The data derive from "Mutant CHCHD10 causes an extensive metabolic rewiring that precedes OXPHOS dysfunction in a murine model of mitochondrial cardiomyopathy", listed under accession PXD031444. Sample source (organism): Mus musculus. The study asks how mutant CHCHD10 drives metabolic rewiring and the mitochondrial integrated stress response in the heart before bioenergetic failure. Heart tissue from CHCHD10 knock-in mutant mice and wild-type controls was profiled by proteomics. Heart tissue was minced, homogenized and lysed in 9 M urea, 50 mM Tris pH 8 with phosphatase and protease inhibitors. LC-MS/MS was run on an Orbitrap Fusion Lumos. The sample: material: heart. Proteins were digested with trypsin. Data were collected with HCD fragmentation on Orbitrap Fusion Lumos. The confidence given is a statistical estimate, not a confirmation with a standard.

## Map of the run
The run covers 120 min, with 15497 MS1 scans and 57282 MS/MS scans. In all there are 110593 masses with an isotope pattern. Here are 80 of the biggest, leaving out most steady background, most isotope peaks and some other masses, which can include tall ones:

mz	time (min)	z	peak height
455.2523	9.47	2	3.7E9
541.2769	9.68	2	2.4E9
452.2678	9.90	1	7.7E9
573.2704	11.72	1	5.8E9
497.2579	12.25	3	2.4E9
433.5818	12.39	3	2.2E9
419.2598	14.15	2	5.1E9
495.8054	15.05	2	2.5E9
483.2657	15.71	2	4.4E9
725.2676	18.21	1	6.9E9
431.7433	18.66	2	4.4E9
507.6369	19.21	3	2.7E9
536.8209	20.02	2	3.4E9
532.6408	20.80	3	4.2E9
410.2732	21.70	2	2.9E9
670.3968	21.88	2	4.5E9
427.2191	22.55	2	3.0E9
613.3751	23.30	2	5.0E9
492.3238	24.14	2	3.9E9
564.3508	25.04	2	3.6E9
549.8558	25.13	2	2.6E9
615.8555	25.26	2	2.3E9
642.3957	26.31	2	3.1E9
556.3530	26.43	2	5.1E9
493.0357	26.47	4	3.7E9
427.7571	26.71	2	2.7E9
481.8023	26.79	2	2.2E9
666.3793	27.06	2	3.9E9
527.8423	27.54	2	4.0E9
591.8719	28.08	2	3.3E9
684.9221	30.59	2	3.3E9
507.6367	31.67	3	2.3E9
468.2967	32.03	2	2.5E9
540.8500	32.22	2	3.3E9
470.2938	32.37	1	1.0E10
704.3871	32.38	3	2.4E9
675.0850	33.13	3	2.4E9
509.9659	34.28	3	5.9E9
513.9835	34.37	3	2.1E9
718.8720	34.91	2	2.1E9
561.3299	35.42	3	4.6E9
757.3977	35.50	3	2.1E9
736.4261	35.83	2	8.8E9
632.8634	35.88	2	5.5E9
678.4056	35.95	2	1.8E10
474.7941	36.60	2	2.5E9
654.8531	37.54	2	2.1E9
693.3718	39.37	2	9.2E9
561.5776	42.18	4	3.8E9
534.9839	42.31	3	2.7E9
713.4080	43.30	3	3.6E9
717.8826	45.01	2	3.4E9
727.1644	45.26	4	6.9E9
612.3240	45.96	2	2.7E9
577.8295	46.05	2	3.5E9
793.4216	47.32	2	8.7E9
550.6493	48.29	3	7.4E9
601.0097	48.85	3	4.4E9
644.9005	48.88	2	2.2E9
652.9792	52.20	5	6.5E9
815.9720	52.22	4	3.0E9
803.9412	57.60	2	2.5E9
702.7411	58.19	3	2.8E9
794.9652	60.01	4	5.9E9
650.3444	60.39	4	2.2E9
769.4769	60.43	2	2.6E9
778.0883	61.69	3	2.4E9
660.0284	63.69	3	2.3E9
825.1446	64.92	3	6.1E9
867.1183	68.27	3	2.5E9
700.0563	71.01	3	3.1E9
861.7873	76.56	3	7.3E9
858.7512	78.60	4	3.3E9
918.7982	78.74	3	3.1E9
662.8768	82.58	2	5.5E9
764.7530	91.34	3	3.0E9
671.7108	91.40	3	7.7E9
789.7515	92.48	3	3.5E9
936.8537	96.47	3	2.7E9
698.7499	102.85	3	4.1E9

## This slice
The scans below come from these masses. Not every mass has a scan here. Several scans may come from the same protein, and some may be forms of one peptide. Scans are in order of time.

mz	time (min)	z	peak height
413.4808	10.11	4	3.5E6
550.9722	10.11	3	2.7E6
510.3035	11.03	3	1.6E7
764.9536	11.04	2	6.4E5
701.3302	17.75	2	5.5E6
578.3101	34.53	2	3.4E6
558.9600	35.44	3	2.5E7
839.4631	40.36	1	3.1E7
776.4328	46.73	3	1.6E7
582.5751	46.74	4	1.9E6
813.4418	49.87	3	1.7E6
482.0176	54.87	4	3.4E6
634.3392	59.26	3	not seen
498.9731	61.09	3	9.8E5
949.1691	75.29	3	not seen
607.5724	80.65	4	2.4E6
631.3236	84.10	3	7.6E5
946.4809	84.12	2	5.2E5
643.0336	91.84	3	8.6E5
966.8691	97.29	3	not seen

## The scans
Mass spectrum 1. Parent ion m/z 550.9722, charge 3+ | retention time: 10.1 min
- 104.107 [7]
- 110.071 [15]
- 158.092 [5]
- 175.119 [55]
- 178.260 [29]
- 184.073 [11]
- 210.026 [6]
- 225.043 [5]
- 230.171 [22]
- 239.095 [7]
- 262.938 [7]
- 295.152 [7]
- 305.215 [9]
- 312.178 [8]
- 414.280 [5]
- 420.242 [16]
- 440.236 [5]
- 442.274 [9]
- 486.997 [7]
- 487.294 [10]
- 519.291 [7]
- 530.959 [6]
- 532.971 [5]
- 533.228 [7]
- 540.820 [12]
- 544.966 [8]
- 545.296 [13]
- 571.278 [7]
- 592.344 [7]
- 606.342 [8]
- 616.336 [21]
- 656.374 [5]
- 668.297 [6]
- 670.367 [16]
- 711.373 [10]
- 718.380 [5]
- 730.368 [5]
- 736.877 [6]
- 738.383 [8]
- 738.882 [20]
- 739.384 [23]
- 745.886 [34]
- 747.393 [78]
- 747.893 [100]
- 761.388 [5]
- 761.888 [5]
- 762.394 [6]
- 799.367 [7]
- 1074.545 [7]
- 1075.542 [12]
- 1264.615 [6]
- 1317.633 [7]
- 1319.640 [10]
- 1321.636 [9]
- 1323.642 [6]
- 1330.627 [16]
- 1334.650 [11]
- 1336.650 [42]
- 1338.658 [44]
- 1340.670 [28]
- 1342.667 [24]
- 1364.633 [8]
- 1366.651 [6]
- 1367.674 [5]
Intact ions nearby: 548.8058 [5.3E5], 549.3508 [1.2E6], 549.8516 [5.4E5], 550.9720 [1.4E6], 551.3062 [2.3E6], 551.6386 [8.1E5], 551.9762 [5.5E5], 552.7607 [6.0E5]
Match: [+304.2071]-DK[+304.2071]NNMQHR
Reliability: 0.99
From: Heterogeneous nuclear ribonucleoprotein H3 (Hnrnph3, D3Z3N4)
Labelled peaks:
- y1, 175.12
- y2, 312.18
- y3, 440.24
- y4, 571.28
- y6, 799.37
- y7(2+), 616.34
- b1, 420.24
- b4(2+), 540.82
- b5(2+), 606.34
- b6(2+), 670.37
- y1-NH3, 158.09
- y2-NH3, 295.15
- y5-NH3, 668.30
- precursor-H2O(3+), 544.97
- precursor-NH3(3+), 545.30
- immonium H, 110.07
- whole tag, 305.22

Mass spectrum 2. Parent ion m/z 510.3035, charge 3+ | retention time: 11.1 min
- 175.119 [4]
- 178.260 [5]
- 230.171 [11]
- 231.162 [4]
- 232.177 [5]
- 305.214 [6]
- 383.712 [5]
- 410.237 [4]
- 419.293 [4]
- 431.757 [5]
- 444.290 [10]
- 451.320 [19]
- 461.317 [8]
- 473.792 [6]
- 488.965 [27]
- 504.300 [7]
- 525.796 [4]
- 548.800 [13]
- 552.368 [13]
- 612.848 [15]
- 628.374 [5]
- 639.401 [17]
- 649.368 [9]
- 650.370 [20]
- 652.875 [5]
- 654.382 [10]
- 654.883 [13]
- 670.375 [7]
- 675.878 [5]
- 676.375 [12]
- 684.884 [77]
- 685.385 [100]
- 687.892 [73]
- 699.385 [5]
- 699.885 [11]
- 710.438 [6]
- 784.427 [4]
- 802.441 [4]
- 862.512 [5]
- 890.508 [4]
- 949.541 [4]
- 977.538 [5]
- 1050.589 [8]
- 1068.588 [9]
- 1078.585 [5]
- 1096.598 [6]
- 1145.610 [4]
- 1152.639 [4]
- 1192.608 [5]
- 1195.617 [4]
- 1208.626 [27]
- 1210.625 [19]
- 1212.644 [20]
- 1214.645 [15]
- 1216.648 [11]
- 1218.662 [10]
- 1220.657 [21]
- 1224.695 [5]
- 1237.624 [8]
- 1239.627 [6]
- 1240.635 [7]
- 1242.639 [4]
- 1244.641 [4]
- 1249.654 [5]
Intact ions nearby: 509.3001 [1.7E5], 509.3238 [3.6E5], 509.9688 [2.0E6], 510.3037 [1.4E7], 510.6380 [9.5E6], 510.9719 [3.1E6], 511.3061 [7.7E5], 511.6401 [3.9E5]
Match: [+304.2071]-RPSSSASTK[+304.2071]
Reliability: 0.99
From: Sorbin and SH3 domain containing 1 (Sorbs1, A0A5F8MPJ2)
Labelled peaks:
- y1, 451.32
- y2, 552.37
- y3, 639.40
- y4, 710.44
- y8, 1068.59
- b1, 461.32
- b1(2+), 231.16
- b5(2+), 410.24
- b6, 890.51
- b7, 977.54
- b8, 1078.59
- y8-H2O(2+), 525.80
- b3-NH3, 628.37
- b5-NH3, 802.44
- a6, 862.51
- a7, 949.54
- a8, 1050.59
- precursor-H2O(3+), 504.30
- whole tag, 305.21

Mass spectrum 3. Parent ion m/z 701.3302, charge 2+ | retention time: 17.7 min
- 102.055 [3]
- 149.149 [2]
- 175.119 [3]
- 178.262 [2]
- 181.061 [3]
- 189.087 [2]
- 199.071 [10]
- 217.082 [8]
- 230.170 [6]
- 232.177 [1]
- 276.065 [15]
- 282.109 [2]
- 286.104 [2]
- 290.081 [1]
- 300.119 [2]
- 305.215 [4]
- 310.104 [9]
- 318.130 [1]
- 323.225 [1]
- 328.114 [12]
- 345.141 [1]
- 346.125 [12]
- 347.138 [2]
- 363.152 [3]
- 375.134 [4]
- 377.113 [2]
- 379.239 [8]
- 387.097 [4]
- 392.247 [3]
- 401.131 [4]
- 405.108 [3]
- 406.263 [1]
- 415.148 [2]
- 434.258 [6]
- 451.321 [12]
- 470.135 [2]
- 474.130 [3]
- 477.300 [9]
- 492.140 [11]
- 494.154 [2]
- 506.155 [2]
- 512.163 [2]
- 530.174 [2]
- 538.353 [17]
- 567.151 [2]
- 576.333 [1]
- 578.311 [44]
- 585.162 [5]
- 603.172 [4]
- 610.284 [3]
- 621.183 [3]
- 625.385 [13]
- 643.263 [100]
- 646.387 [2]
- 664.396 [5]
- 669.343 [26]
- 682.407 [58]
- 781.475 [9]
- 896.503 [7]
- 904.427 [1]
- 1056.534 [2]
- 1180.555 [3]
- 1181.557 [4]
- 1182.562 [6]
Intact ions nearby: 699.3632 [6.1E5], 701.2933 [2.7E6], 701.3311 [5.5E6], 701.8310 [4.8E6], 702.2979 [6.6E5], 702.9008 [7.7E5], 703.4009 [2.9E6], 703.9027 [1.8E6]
Match: [+42.0106]-SSEC[+57.0215]DVGSSK[+304.2071]
Reliability: 0.99
From: Sorbin and SH3 domain containing 1 (Sorbs1, A0A5F8MPJ2)
Labelled peaks:
- y1, 451.32
- y2, 538.35
- y3, 625.39
- y4, 682.41
- y5, 781.48
- y6, 896.50
- y7, 1056.53
- b2, 217.08
- b3, 346.13
- b4, 506.16
- b5, 621.18
- y4-H2O, 664.40
- b2-H2O, 199.07
- b3-H2O, 328.11
- b5-H2O, 603.17
- a1, 102.06
- a2, 189.09
- a3, 318.13
- internal C[+57.0215]DV, 375.13
- internal SEC[+57.0215], 377.11
- internal EC[+57.0215]D-H2O, 387.10
- internal EC[+57.0215]D, 405.11
- internal SEC[+57.0215]D, 492.14
- whole tag, 305.22

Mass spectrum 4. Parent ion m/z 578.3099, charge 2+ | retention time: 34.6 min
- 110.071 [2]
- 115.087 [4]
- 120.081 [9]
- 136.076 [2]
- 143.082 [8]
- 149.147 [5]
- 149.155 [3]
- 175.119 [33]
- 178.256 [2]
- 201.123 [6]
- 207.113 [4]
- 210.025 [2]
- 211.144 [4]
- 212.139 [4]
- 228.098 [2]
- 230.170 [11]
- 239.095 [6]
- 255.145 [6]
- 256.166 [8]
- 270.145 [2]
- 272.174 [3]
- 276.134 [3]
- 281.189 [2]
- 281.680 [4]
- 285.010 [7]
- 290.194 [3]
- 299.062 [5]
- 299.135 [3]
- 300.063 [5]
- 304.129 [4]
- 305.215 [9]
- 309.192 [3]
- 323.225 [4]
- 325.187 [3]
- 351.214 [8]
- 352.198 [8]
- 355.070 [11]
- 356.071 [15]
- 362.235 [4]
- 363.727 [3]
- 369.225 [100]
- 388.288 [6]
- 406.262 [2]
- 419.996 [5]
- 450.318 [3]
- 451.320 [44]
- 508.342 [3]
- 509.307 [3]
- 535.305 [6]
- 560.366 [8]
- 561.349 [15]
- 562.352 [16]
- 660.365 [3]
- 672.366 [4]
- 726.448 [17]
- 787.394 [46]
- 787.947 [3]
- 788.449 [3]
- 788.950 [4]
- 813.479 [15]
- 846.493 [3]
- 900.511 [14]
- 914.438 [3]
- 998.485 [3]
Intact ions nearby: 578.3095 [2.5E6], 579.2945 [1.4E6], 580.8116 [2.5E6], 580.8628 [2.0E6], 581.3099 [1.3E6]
Match: [+304.2071]-GFYDPPR
Reliability: 0.80
From: Heterogeneous nuclear ribonucleoprotein H3 (Hnrnph3, D3Z3N4), if the peptide is right
Labelled peaks:
- y1, 175.12
- y2, 272.17
- y3, 369.23
- b1, 362.24
- b2, 509.31
- b3, 672.37
- b4, 787.39
- y2-NH3, 255.15
- y3-H2O, 351.21
- y3-NH3, 352.20
- immonium F, 120.08
- immonium Y, 136.08
- whole tag, 305.22

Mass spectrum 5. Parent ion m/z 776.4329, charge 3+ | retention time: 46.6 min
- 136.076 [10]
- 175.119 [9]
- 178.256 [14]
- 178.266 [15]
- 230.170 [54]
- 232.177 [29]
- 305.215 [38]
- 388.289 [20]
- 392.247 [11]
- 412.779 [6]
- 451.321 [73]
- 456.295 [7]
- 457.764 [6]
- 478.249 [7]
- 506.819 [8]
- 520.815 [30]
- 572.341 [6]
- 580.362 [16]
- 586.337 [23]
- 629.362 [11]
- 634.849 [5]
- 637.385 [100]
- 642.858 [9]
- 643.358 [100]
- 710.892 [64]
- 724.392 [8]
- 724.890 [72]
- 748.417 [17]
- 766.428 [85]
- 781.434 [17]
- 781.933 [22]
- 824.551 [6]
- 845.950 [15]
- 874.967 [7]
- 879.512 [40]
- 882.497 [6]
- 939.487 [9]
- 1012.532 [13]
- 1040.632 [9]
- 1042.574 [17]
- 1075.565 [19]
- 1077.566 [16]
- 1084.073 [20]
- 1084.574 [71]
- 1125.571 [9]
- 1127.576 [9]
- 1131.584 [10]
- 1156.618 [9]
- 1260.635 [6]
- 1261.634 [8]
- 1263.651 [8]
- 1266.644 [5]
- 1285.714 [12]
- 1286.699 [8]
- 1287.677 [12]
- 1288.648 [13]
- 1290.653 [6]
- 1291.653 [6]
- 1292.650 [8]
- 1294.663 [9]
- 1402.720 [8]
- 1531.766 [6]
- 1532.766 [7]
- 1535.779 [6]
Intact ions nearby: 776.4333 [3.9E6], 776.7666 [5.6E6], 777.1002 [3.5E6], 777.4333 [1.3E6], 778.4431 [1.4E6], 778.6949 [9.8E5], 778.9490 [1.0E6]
Match: [+304.2071]-SK[+304.2071]SEMNYIEGEK[+304.2071]
Reliability: 0.99
From: Sorbin and SH3 domain containing 1 (Sorbs1, A0A5F8MPJ2)
Labelled peaks:
- y1, 451.32
- y2, 580.36
- y3, 637.39
- y4, 766.43
- y5, 879.51
- y6, 1042.57
- y7, 1156.62
- b1, 392.25
- b2, 824.55
- b2(2+), 412.78
- b3(2+), 456.30
- b4, 1040.63
- b4(2+), 520.82
- b5(2+), 586.34
- b6, 1285.71
- b6(2+), 643.36
- b7(2+), 724.89
- b8(2+), 781.43
- b9(2+), 845.95
- y4-H2O, 748.42
- b6-NH3(2+), 634.85
- immonium Y, 136.08
- whole tag, 305.22
- b8(2+)+i, 781.93

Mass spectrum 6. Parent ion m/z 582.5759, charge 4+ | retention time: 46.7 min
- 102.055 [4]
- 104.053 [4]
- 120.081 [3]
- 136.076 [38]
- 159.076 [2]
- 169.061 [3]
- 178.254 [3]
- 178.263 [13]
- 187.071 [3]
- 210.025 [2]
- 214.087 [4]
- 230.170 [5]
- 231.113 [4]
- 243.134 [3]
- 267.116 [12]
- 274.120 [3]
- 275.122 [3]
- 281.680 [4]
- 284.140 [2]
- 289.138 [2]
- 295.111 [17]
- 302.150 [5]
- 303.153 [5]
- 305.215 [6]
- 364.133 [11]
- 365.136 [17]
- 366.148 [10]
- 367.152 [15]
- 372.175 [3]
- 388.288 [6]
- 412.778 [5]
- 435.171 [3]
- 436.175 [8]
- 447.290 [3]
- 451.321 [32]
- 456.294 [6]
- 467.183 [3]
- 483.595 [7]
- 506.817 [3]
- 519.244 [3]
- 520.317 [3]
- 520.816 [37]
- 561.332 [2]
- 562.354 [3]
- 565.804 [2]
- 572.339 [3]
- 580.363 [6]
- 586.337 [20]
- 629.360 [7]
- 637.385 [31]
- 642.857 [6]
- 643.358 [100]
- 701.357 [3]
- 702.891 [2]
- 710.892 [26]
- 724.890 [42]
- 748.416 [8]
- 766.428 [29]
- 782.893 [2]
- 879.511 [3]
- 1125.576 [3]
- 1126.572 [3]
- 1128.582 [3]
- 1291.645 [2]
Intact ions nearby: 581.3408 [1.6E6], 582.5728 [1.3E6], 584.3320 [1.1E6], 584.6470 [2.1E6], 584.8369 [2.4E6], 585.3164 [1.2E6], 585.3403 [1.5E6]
The same neutral mass as scan 5, at another charge and at about the same time. The peaks in common include scan 5's b5(2+), b6(2+), b7(2+), y1, y2, y3, y4 and y5.
Match: [+304.2071]-SK[+304.2071]SEMNYIEGEK[+304.2071]
Reliability: 0.99
From: Sorbin and SH3 domain containing 1 (Sorbs1, A0A5F8MPJ2)
Labelled peaks:
- y1, 451.32
- y2, 580.36
- y3, 637.39
- y4, 766.43
- y5, 879.51
- b2(2+), 412.78
- b3(2+), 456.29
- b4(2+), 520.82
- b5(2+), 586.34
- b6(2+), 643.36
- b7(2+), 724.89
- y2-H2O, 562.35
- y2-H2O(2+), 281.68
- y4-H2O, 748.42
- b3-H2O(2+), 447.29
- internal EG-CO, 159.08
- internal EG-H2O, 169.06
- internal EG, 187.07
- internal IE, 243.13
- immonium E, 102.06
- immonium M, 104.05
- immonium Y, 136.08
- whole tag, 305.22

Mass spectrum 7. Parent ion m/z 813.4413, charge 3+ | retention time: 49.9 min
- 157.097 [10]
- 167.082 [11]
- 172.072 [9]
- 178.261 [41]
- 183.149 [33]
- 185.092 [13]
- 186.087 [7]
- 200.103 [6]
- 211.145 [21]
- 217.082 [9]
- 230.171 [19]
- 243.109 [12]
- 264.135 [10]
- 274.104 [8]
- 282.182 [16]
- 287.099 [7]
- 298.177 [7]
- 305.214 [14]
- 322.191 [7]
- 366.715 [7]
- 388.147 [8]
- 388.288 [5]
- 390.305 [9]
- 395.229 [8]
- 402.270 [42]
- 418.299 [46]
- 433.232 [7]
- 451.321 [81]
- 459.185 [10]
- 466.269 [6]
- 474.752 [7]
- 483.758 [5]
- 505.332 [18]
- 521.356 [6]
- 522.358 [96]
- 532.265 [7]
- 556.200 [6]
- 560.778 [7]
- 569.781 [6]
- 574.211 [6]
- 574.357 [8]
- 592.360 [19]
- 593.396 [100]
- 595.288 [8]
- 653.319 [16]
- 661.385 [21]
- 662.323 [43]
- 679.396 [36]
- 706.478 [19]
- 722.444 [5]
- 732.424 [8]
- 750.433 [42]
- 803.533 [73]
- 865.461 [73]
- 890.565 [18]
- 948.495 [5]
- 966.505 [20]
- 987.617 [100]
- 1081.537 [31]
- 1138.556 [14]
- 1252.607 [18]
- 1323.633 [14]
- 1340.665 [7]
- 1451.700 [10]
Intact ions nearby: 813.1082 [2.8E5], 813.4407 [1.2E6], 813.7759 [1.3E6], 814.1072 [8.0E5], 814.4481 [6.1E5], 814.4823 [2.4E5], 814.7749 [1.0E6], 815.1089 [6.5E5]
Match: [+304.2071]-LSSSADTN[+0.9840]GNAQPSPLAAK[+304.2071]
Reliability: 0.99
From: Sorbin and SH3 domain containing 1 (Sorbs1, A0A5F8MPJ2)
Labelled peaks:
- y1, 451.32
- y2, 522.36
- y3, 593.40
- y4, 706.48
- y5, 803.53
- y5(2+), 402.27
- y6, 890.57
- y7, 987.62
- b1, 418.30
- b2, 505.33
- b3, 592.36
- b4, 679.40
- b5, 750.43
- b6, 865.46
- b7, 966.51
- b8, 1081.54
- b9, 1138.56
- b10, 1252.61
- b11, 1323.63
- b12, 1451.70
- b3-H2O, 574.36
- b4-H2O, 661.39
- b5-H2O, 732.42
- b7-H2O, 948.50
- a1, 390.31
- internal PS-CO, 157.10
- internal PS-H2O, 167.08
- internal GN, 172.07
- internal PL-CO, 183.15
- internal PS, 185.09
- internal NA, 186.09
- internal AQ, 200.10
- internal PL, 211.15
- internal DT, 217.08
- internal GNA, 243.11
- internal SAD, 274.10
- internal PLA, 282.18
- internal N[+0.9840]GN, 287.10
- internal SPL, 298.18
- internal TN[+0.9840]GN, 388.15
- internal PSPL, 395.23
- internal PSPLA, 466.27
- whole tag, 305.21

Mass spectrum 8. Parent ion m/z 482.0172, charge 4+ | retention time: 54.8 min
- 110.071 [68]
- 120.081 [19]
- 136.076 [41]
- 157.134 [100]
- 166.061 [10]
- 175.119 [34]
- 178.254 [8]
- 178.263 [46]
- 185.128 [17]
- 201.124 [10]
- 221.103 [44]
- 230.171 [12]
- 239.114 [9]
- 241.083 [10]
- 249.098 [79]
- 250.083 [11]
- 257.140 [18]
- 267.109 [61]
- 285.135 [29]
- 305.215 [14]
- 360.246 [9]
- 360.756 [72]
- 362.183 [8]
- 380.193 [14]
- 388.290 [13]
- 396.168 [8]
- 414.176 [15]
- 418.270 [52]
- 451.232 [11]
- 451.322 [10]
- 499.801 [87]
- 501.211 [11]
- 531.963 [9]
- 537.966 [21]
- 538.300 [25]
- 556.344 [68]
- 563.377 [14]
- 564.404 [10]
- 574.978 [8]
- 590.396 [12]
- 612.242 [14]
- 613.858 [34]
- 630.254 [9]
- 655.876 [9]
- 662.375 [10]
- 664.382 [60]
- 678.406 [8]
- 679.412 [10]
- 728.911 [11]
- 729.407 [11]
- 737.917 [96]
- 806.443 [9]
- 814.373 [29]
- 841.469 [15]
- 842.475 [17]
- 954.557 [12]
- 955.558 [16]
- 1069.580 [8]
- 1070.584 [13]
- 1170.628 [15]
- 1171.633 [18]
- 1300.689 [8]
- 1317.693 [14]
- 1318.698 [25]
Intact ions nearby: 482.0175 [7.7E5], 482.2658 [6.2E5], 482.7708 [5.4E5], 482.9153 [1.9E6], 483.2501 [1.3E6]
Match: ALEHFTDLYDIK[+304.2071]R
Reliability: 0.99
From: Clathrin heavy chain 1 (Cltc, Q68FD5)
Labelled peaks:
- y1, 175.12
- y3(2+), 360.76
- y4(2+), 418.27
- y5(2+), 499.80
- y6(2+), 556.34
- y7(2+), 613.86
- y8(2+), 664.38
- y9(2+), 737.92
- y10(2+), 806.44
- y10(3+), 537.97
- b2, 185.13
- b4, 451.23
- b7, 814.37
- y2-NH3, 590.40
- y9-H2O(2+), 728.91
- y9-NH3(2+), 729.41
- a2, 157.13
- internal EH-CO, 239.11
- internal EH-H2O, 249.10
- internal HF-CO, 257.14
- internal EH, 267.11
- internal HF, 285.14
- internal LEH-H2O, 362.18
- internal LEH, 380.19
- internal EHF-H2O, 396.17
- internal EHF, 414.18
- internal HFTD, 501.21
- immonium H, 110.07
- immonium F, 120.08
- immonium Y, 136.08
- whole tag, 305.22
- y10(3+)+i, 538.30

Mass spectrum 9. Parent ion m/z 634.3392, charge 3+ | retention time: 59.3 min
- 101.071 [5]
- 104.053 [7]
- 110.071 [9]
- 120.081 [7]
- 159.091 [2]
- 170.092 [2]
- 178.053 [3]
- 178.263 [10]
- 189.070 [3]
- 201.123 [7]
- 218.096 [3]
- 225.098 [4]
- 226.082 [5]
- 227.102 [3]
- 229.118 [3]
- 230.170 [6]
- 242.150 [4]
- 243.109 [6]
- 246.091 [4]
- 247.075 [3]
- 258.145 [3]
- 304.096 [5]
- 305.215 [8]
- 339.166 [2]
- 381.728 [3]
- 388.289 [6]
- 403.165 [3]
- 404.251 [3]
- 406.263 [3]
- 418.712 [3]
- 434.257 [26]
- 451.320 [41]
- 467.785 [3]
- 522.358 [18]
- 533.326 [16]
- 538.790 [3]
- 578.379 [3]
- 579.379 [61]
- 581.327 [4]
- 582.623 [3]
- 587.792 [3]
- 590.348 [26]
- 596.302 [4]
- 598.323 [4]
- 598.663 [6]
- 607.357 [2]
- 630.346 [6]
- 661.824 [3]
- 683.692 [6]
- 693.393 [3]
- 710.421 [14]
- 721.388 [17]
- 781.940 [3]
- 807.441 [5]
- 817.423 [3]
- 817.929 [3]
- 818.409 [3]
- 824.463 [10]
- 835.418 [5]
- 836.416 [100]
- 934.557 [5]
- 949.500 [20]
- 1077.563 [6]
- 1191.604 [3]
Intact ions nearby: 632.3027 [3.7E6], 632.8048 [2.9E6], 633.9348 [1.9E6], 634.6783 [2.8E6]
Match: [+304.2071]-EVGMDLQNMGAK[+304.2071]
Reliability: 0.90
From: Hydroxyacid-oxoacid transhydrogenase, mitochondrial (Adhfe1, Q8R0N6)
Labelled peaks:
- y1, 451.32
- y2, 522.36
- y3, 579.38
- y4, 710.42
- y5, 824.46
- b1, 434.26
- b2, 533.33
- b3, 590.35
- b4, 721.39
- b5, 836.42
- b6, 949.50
- b7, 1077.56
- b8, 1191.60
- y4-NH3, 693.39
- y5-NH3, 807.44
- b5-H2O, 818.41
- a1, 406.26
- internal GM, 189.07
- internal DL-CO, 201.12
- internal NM-CO, 218.10
- internal DL, 229.12
- internal LQ, 242.15
- internal QN, 243.11
- internal NM, 246.09
- internal MD, 247.08
- internal GMD, 304.10
- internal VGMD, 403.17
- immonium Q, 101.07
- immonium M, 104.05
- whole tag, 305.22

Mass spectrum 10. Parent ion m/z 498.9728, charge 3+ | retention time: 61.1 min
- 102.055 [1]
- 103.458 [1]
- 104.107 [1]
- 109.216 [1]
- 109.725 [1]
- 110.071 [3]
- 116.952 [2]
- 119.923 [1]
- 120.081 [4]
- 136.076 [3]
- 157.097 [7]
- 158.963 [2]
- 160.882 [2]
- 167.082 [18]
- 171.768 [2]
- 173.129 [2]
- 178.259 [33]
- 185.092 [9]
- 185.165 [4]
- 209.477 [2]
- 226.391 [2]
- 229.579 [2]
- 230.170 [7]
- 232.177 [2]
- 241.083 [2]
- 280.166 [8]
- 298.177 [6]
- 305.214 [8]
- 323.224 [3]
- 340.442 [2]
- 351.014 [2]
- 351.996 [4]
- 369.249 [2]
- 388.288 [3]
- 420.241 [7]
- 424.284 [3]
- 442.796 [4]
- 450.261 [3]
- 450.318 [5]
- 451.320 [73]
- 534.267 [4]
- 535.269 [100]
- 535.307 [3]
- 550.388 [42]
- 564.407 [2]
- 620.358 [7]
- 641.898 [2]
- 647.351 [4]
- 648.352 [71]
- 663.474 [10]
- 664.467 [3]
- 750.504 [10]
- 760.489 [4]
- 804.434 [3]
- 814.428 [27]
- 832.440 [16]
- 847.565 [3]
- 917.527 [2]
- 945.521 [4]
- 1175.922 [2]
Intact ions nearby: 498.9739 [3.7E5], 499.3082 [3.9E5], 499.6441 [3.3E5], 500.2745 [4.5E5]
Match: [+304.2071]-DDIPSLVK[+304.2071]
Reliability: 0.99
From: Hydroxyacid-oxoacid transhydrogenase, mitochondrial (Adhfe1, Q8R0N6)
Labelled peaks:
- y1, 451.32
- y2, 550.39
- y3, 663.47
- y4, 750.50
- y5, 847.57
- y5(2+), 424.28
- b1, 420.24
- b2, 535.27
- b3, 648.35
- b5, 832.44
- b6, 945.52
- b5-H2O, 814.43
- a3, 620.36
- a6, 917.53
- internal PS-CO, 157.10
- internal PS-H2O, 167.08
- internal PS, 185.09
- internal IPS-H2O, 280.17
- internal IPS, 298.18
- whole tag, 305.21

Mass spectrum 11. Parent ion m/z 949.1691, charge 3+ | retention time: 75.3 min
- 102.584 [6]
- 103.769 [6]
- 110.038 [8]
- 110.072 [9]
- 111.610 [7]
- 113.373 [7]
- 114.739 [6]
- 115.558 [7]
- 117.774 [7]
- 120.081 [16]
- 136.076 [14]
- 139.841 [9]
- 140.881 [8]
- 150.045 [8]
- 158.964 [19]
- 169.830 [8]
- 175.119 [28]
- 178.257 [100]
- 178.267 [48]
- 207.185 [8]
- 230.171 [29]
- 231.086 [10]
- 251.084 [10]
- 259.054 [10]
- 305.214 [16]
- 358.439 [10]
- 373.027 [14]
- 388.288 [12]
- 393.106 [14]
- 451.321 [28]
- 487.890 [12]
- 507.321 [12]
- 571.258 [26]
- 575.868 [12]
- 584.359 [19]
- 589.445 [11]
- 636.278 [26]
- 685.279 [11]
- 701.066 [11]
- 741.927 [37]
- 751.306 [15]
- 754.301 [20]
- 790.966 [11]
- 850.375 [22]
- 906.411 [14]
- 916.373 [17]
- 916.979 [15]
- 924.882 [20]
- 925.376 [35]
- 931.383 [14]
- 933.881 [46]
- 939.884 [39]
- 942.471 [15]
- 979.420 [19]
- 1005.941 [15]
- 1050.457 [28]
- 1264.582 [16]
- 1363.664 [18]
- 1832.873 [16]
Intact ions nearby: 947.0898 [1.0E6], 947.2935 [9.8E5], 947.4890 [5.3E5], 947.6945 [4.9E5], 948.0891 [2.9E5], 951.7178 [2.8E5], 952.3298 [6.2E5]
Match: [+304.2071]-K[+304.2071]EFPGLSDVTIAEVDC[+57.0215]TAER
Reliability: 0.99
From: Thioredoxin domain-containing protein 5 (Txndc5, Q91W90)
Labelled peaks:
- y1, 175.12
- y5, 636.28
- y6, 751.31
- y7, 850.38
- y8, 979.42
- y9, 1050.46
- y11, 1264.58
- y12, 1363.66
- y17, 1832.87
- b3(2+), 507.32
- b5(2+), 584.36
- b8(2+), 741.93
- immonium F, 120.08
- whole tag, 305.21

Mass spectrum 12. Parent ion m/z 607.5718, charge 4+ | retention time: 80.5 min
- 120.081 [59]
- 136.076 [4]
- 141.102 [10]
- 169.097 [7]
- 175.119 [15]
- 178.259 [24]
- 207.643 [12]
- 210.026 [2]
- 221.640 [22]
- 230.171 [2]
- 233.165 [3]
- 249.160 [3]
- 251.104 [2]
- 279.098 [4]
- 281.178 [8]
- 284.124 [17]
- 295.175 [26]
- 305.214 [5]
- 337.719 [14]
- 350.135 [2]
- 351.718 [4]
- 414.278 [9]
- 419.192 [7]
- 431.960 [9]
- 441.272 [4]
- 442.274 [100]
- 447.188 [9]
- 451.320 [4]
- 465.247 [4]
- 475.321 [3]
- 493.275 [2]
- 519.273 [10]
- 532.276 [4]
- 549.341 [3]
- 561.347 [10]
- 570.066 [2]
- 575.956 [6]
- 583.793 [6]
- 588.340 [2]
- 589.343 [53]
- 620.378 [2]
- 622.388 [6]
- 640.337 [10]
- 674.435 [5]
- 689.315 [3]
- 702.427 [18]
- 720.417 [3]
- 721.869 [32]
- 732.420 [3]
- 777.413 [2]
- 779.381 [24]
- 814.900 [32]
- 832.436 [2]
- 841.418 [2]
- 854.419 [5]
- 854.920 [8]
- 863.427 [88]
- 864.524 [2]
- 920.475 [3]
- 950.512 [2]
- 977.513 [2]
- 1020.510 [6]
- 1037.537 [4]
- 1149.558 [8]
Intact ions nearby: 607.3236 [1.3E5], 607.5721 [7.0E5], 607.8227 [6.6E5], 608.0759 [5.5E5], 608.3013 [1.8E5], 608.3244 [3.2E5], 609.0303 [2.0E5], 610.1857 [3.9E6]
Match: [+304.2071]-HFIPADYLESTEEFIRR
Reliability: 0.99
From: Sorbin and SH3 domain containing 1 (Sorbs1, A0A5F8MPJ2)
Labelled peaks:
- y1, 175.12
- y5, 720.42
- y7, 950.51
- y8, 1037.54
- y8(2+), 519.27
- y9(2+), 583.79
- y10(2+), 640.34
- y11(2+), 721.87
- y12(2+), 779.38
- y13(2+), 814.90
- y14(2+), 863.43
- y14(3+), 575.96
- b1, 442.27
- b1(2+), 221.64
- b2, 589.34
- b2(2+), 295.18
- b3, 702.43
- b3(2+), 351.72
- b6(2+), 493.28
- y6-NH3, 832.44
- y8-NH3, 1020.51
- y9-NH3, 1149.56
- y14-NH3(2+), 854.92
- a1, 414.28
- a2, 561.35
- a3, 674.44
- internal PA-CO, 141.10
- internal PA, 169.10
- internal DY-CO, 251.10
- internal DY, 279.10
- internal PAD, 284.12
- internal ADY, 350.14
- internal PADY, 447.19
- internal PADYLE, 689.32
- immonium F, 120.08
- immonium Y, 136.08
- whole tag, 305.21

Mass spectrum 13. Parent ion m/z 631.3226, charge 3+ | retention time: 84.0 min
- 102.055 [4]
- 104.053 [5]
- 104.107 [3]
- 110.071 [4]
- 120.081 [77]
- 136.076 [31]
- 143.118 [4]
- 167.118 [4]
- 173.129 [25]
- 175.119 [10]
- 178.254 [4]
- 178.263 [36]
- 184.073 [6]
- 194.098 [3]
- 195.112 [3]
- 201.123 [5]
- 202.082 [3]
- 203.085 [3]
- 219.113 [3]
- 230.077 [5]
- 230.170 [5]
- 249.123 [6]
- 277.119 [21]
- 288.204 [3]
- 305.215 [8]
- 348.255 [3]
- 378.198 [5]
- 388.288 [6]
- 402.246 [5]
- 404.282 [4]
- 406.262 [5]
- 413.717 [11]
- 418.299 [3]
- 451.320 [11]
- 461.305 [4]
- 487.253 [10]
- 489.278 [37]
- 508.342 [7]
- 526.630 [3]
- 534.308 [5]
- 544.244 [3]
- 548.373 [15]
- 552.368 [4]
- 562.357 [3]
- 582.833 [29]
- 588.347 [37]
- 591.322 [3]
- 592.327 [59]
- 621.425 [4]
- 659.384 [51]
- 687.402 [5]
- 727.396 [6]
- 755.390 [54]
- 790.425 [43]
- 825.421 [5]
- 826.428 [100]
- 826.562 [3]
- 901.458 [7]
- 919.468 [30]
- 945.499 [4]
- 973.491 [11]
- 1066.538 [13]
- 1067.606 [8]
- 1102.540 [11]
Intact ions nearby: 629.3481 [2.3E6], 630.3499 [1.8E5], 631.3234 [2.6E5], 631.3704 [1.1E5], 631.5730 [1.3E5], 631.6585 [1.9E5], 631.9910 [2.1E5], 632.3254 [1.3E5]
Match: [+304.2071]-TADYAFEMAVSNIR
Reliability: 0.99
From: Hydroxyacid-oxoacid transhydrogenase, mitochondrial (Adhfe1, Q8R0N6)
Labelled peaks:
- y1, 175.12
- y2, 288.20
- y3, 402.25
- y4, 489.28
- y5, 588.35
- y6, 659.38
- y7, 790.43
- y8, 919.47
- y9, 1066.54
- b1, 406.26
- b3, 592.33
- b4, 755.39
- b5, 826.43
- b6, 973.49
- b7, 1102.54
- y8-H2O, 901.46
- a4, 727.40
- a6, 945.50
- internal SN-H2O, 184.07
- internal SN, 202.08
- internal MA, 203.09
- internal AF, 219.11
- internal FE-CO, 249.12
- internal FE, 277.12
- immonium E, 102.06
- immonium M, 104.05
- immonium F, 120.08
- immonium Y, 136.08
- whole tag, 305.22

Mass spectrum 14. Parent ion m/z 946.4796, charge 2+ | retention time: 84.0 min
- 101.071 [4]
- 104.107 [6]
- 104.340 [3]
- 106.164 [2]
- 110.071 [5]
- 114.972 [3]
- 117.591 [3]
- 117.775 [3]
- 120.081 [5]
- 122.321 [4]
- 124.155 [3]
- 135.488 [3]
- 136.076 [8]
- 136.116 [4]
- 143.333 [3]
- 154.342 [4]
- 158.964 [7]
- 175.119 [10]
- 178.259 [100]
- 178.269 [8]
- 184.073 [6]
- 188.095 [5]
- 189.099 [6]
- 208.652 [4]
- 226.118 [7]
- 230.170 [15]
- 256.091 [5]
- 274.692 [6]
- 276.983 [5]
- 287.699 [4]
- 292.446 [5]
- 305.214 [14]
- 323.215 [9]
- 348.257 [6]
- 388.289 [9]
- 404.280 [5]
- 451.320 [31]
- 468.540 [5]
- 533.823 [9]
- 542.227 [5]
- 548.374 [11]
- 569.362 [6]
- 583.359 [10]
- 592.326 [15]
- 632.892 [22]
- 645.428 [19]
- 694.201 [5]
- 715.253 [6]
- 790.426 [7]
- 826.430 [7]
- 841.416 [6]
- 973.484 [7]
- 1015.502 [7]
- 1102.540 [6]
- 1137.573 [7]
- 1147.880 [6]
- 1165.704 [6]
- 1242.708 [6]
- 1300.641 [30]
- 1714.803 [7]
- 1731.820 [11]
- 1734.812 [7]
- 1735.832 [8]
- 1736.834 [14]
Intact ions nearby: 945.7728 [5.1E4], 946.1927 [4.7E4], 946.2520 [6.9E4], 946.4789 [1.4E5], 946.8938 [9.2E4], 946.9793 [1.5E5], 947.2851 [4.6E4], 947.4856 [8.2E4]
Same neutral mass as scan 13, in a different charge state and at about the same time. Recurring here: that scan's b3, b5, b6, b7, y1 and y7.
Match: [+304.2071]-TADYAFEMAVSNIR
Reliability: 0.90
From: Hydroxyacid-oxoacid transhydrogenase, mitochondrial (Adhfe1, Q8R0N6)
Labelled peaks:
- y1, 175.12
- y7, 790.43
- y10, 1137.57
- y11, 1300.64
- b3, 592.33
- b5, 826.43
- b6, 973.48
- b7, 1102.54
- immonium F, 120.08
- immonium Y, 136.08
- whole tag, 305.21

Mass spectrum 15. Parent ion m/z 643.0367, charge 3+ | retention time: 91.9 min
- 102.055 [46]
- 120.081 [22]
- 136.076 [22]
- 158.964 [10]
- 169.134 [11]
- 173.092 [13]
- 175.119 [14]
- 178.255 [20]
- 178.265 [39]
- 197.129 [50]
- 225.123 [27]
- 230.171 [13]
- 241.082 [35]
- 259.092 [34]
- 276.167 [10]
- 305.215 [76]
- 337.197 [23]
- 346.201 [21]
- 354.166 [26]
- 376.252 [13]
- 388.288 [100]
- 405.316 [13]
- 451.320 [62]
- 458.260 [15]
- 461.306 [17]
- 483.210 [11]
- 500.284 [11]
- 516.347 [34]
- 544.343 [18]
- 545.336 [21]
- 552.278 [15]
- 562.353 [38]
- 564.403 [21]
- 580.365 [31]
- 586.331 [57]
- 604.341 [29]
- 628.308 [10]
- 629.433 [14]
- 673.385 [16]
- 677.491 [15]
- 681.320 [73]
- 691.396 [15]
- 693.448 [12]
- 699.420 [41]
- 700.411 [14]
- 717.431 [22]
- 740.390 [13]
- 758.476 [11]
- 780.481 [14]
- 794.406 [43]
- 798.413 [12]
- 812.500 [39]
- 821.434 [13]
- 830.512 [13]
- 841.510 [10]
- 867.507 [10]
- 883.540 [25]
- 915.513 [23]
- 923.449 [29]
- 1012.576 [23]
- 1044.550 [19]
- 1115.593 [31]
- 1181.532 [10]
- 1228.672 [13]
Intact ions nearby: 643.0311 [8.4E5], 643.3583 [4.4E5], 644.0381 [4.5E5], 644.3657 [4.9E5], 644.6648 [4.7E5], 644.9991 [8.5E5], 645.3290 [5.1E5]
Match: [+304.2071]-RTHLASDDLYK[+304.2071]
Reliability: 0.95
From: Ribosome production factor 2 homolog (Rpf2, Q9JJ80)
Labelled peaks:
- y1, 451.32
- y6, 1044.55
- y7, 1115.59
- y8, 1228.67
- b2, 562.35
- b3, 699.42
- b4, 812.50
- b5, 883.54
- b2-H2O, 544.34
- b2-NH3, 545.34
- immonium Y, 136.08
- whole tag, 305.22

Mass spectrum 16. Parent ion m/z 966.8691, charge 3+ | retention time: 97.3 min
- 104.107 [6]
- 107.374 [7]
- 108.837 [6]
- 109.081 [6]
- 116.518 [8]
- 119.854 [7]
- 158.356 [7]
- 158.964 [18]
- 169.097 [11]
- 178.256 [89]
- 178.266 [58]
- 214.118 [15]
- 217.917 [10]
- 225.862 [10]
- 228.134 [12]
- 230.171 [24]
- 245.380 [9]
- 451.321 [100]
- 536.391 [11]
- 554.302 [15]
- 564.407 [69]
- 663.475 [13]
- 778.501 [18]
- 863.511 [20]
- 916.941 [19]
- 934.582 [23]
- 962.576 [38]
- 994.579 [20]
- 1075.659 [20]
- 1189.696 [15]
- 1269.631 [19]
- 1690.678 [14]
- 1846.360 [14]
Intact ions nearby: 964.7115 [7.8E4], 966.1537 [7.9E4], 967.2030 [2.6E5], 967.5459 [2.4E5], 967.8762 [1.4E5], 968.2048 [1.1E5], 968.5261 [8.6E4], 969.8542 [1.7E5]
Match: VNPSRLPVVIGGLLDVDC[+57.0215]SEDVIK[+304.2071]
Reliability: 0.99
From: Clathrin heavy chain 1 (Cltc, Q68FD5)
Labelled peaks:
- y1, 451.32
- y2, 564.41
- y3, 663.48
- y4, 778.50
- y6, 994.58
- y8, 1269.63
- b2, 214.12
- b5, 554.30
- b8, 863.51
- b9, 962.58
- b10, 1075.66
- b12, 1189.70
- a9, 934.58
- internal IGG, 228.13

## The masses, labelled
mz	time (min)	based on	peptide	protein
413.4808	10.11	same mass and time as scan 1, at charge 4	[+304.2071]-DK[+304.2071]NNMQHR	Hnrnph3
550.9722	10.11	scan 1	[+304.2071]-DK[+304.2071]NNMQHR	Hnrnph3
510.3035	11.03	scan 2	[+304.2071]-RPSSSASTK[+304.2071]	Sorbs1
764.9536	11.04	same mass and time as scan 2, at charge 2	[+304.2071]-RPSSSASTK[+304.2071]	Sorbs1
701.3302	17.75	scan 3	[+42.0106]-SSEC[+57.0215]DVGSSK[+304.2071]	Sorbs1
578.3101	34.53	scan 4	[+304.2071]-GFYDPPR (uncertain)	Hnrnph3, if the peptide is right
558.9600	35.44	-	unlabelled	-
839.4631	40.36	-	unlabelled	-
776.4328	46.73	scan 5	[+304.2071]-SK[+304.2071]SEMNYIEGEK[+304.2071]	Sorbs1
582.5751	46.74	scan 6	[+304.2071]-SK[+304.2071]SEMNYIEGEK[+304.2071]	Sorbs1
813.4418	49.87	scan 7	[+304.2071]-LSSSADTN[+0.9840]GNAQPSPLAAK[+304.2071]	Sorbs1
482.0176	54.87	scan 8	ALEHFTDLYDIK[+304.2071]R	Cltc
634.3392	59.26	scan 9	[+304.2071]-EVGMDLQNMGAK[+304.2071]	Adhfe1
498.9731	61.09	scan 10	[+304.2071]-DDIPSLVK[+304.2071]	Adhfe1
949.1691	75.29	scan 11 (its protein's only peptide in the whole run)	[+304.2071]-K[+304.2071]EFPGLSDVTIAEVDC[+57.0215]TAER	Txndc5 (rests on one peptide)
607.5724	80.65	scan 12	[+304.2071]-HFIPADYLESTEEFIRR	Sorbs1
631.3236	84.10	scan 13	[+304.2071]-TADYAFEMAVSNIR	Adhfe1
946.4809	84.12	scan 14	[+304.2071]-TADYAFEMAVSNIR	Adhfe1
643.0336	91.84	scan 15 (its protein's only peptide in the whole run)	[+304.2071]-RTHLASDDLYK[+304.2071]	Rpf2 (rests on one peptide)
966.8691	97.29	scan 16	VNPSRLPVVIGGLLDVDC[+57.0215]SEDVIK[+304.2071]	Cltc

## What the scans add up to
- Scans 2, 3, 5, 6, 7 and 12: 5 peptides of Sorbin and SH3 domain containing 1 (Sorbs1, A0A5F8MPJ2). These scans cover residues 2-11, 74-92, 439-450, 661-669 and 676-692 of its 1189 residues.
- Scans 8 and 16: 2 peptides of Clathrin heavy chain 1 (Cltc, Q68FD5). These scans cover residues 626-638 and 807-830 of its 1675 residues.
- Scans 9, 10, 13 and 14: 3 peptides of Hydroxyacid-oxoacid transhydrogenase, mitochondrial (Adhfe1, Q8R0N6). These scans cover residues 40-53, 61-72 and 426-433 of its 465 residues.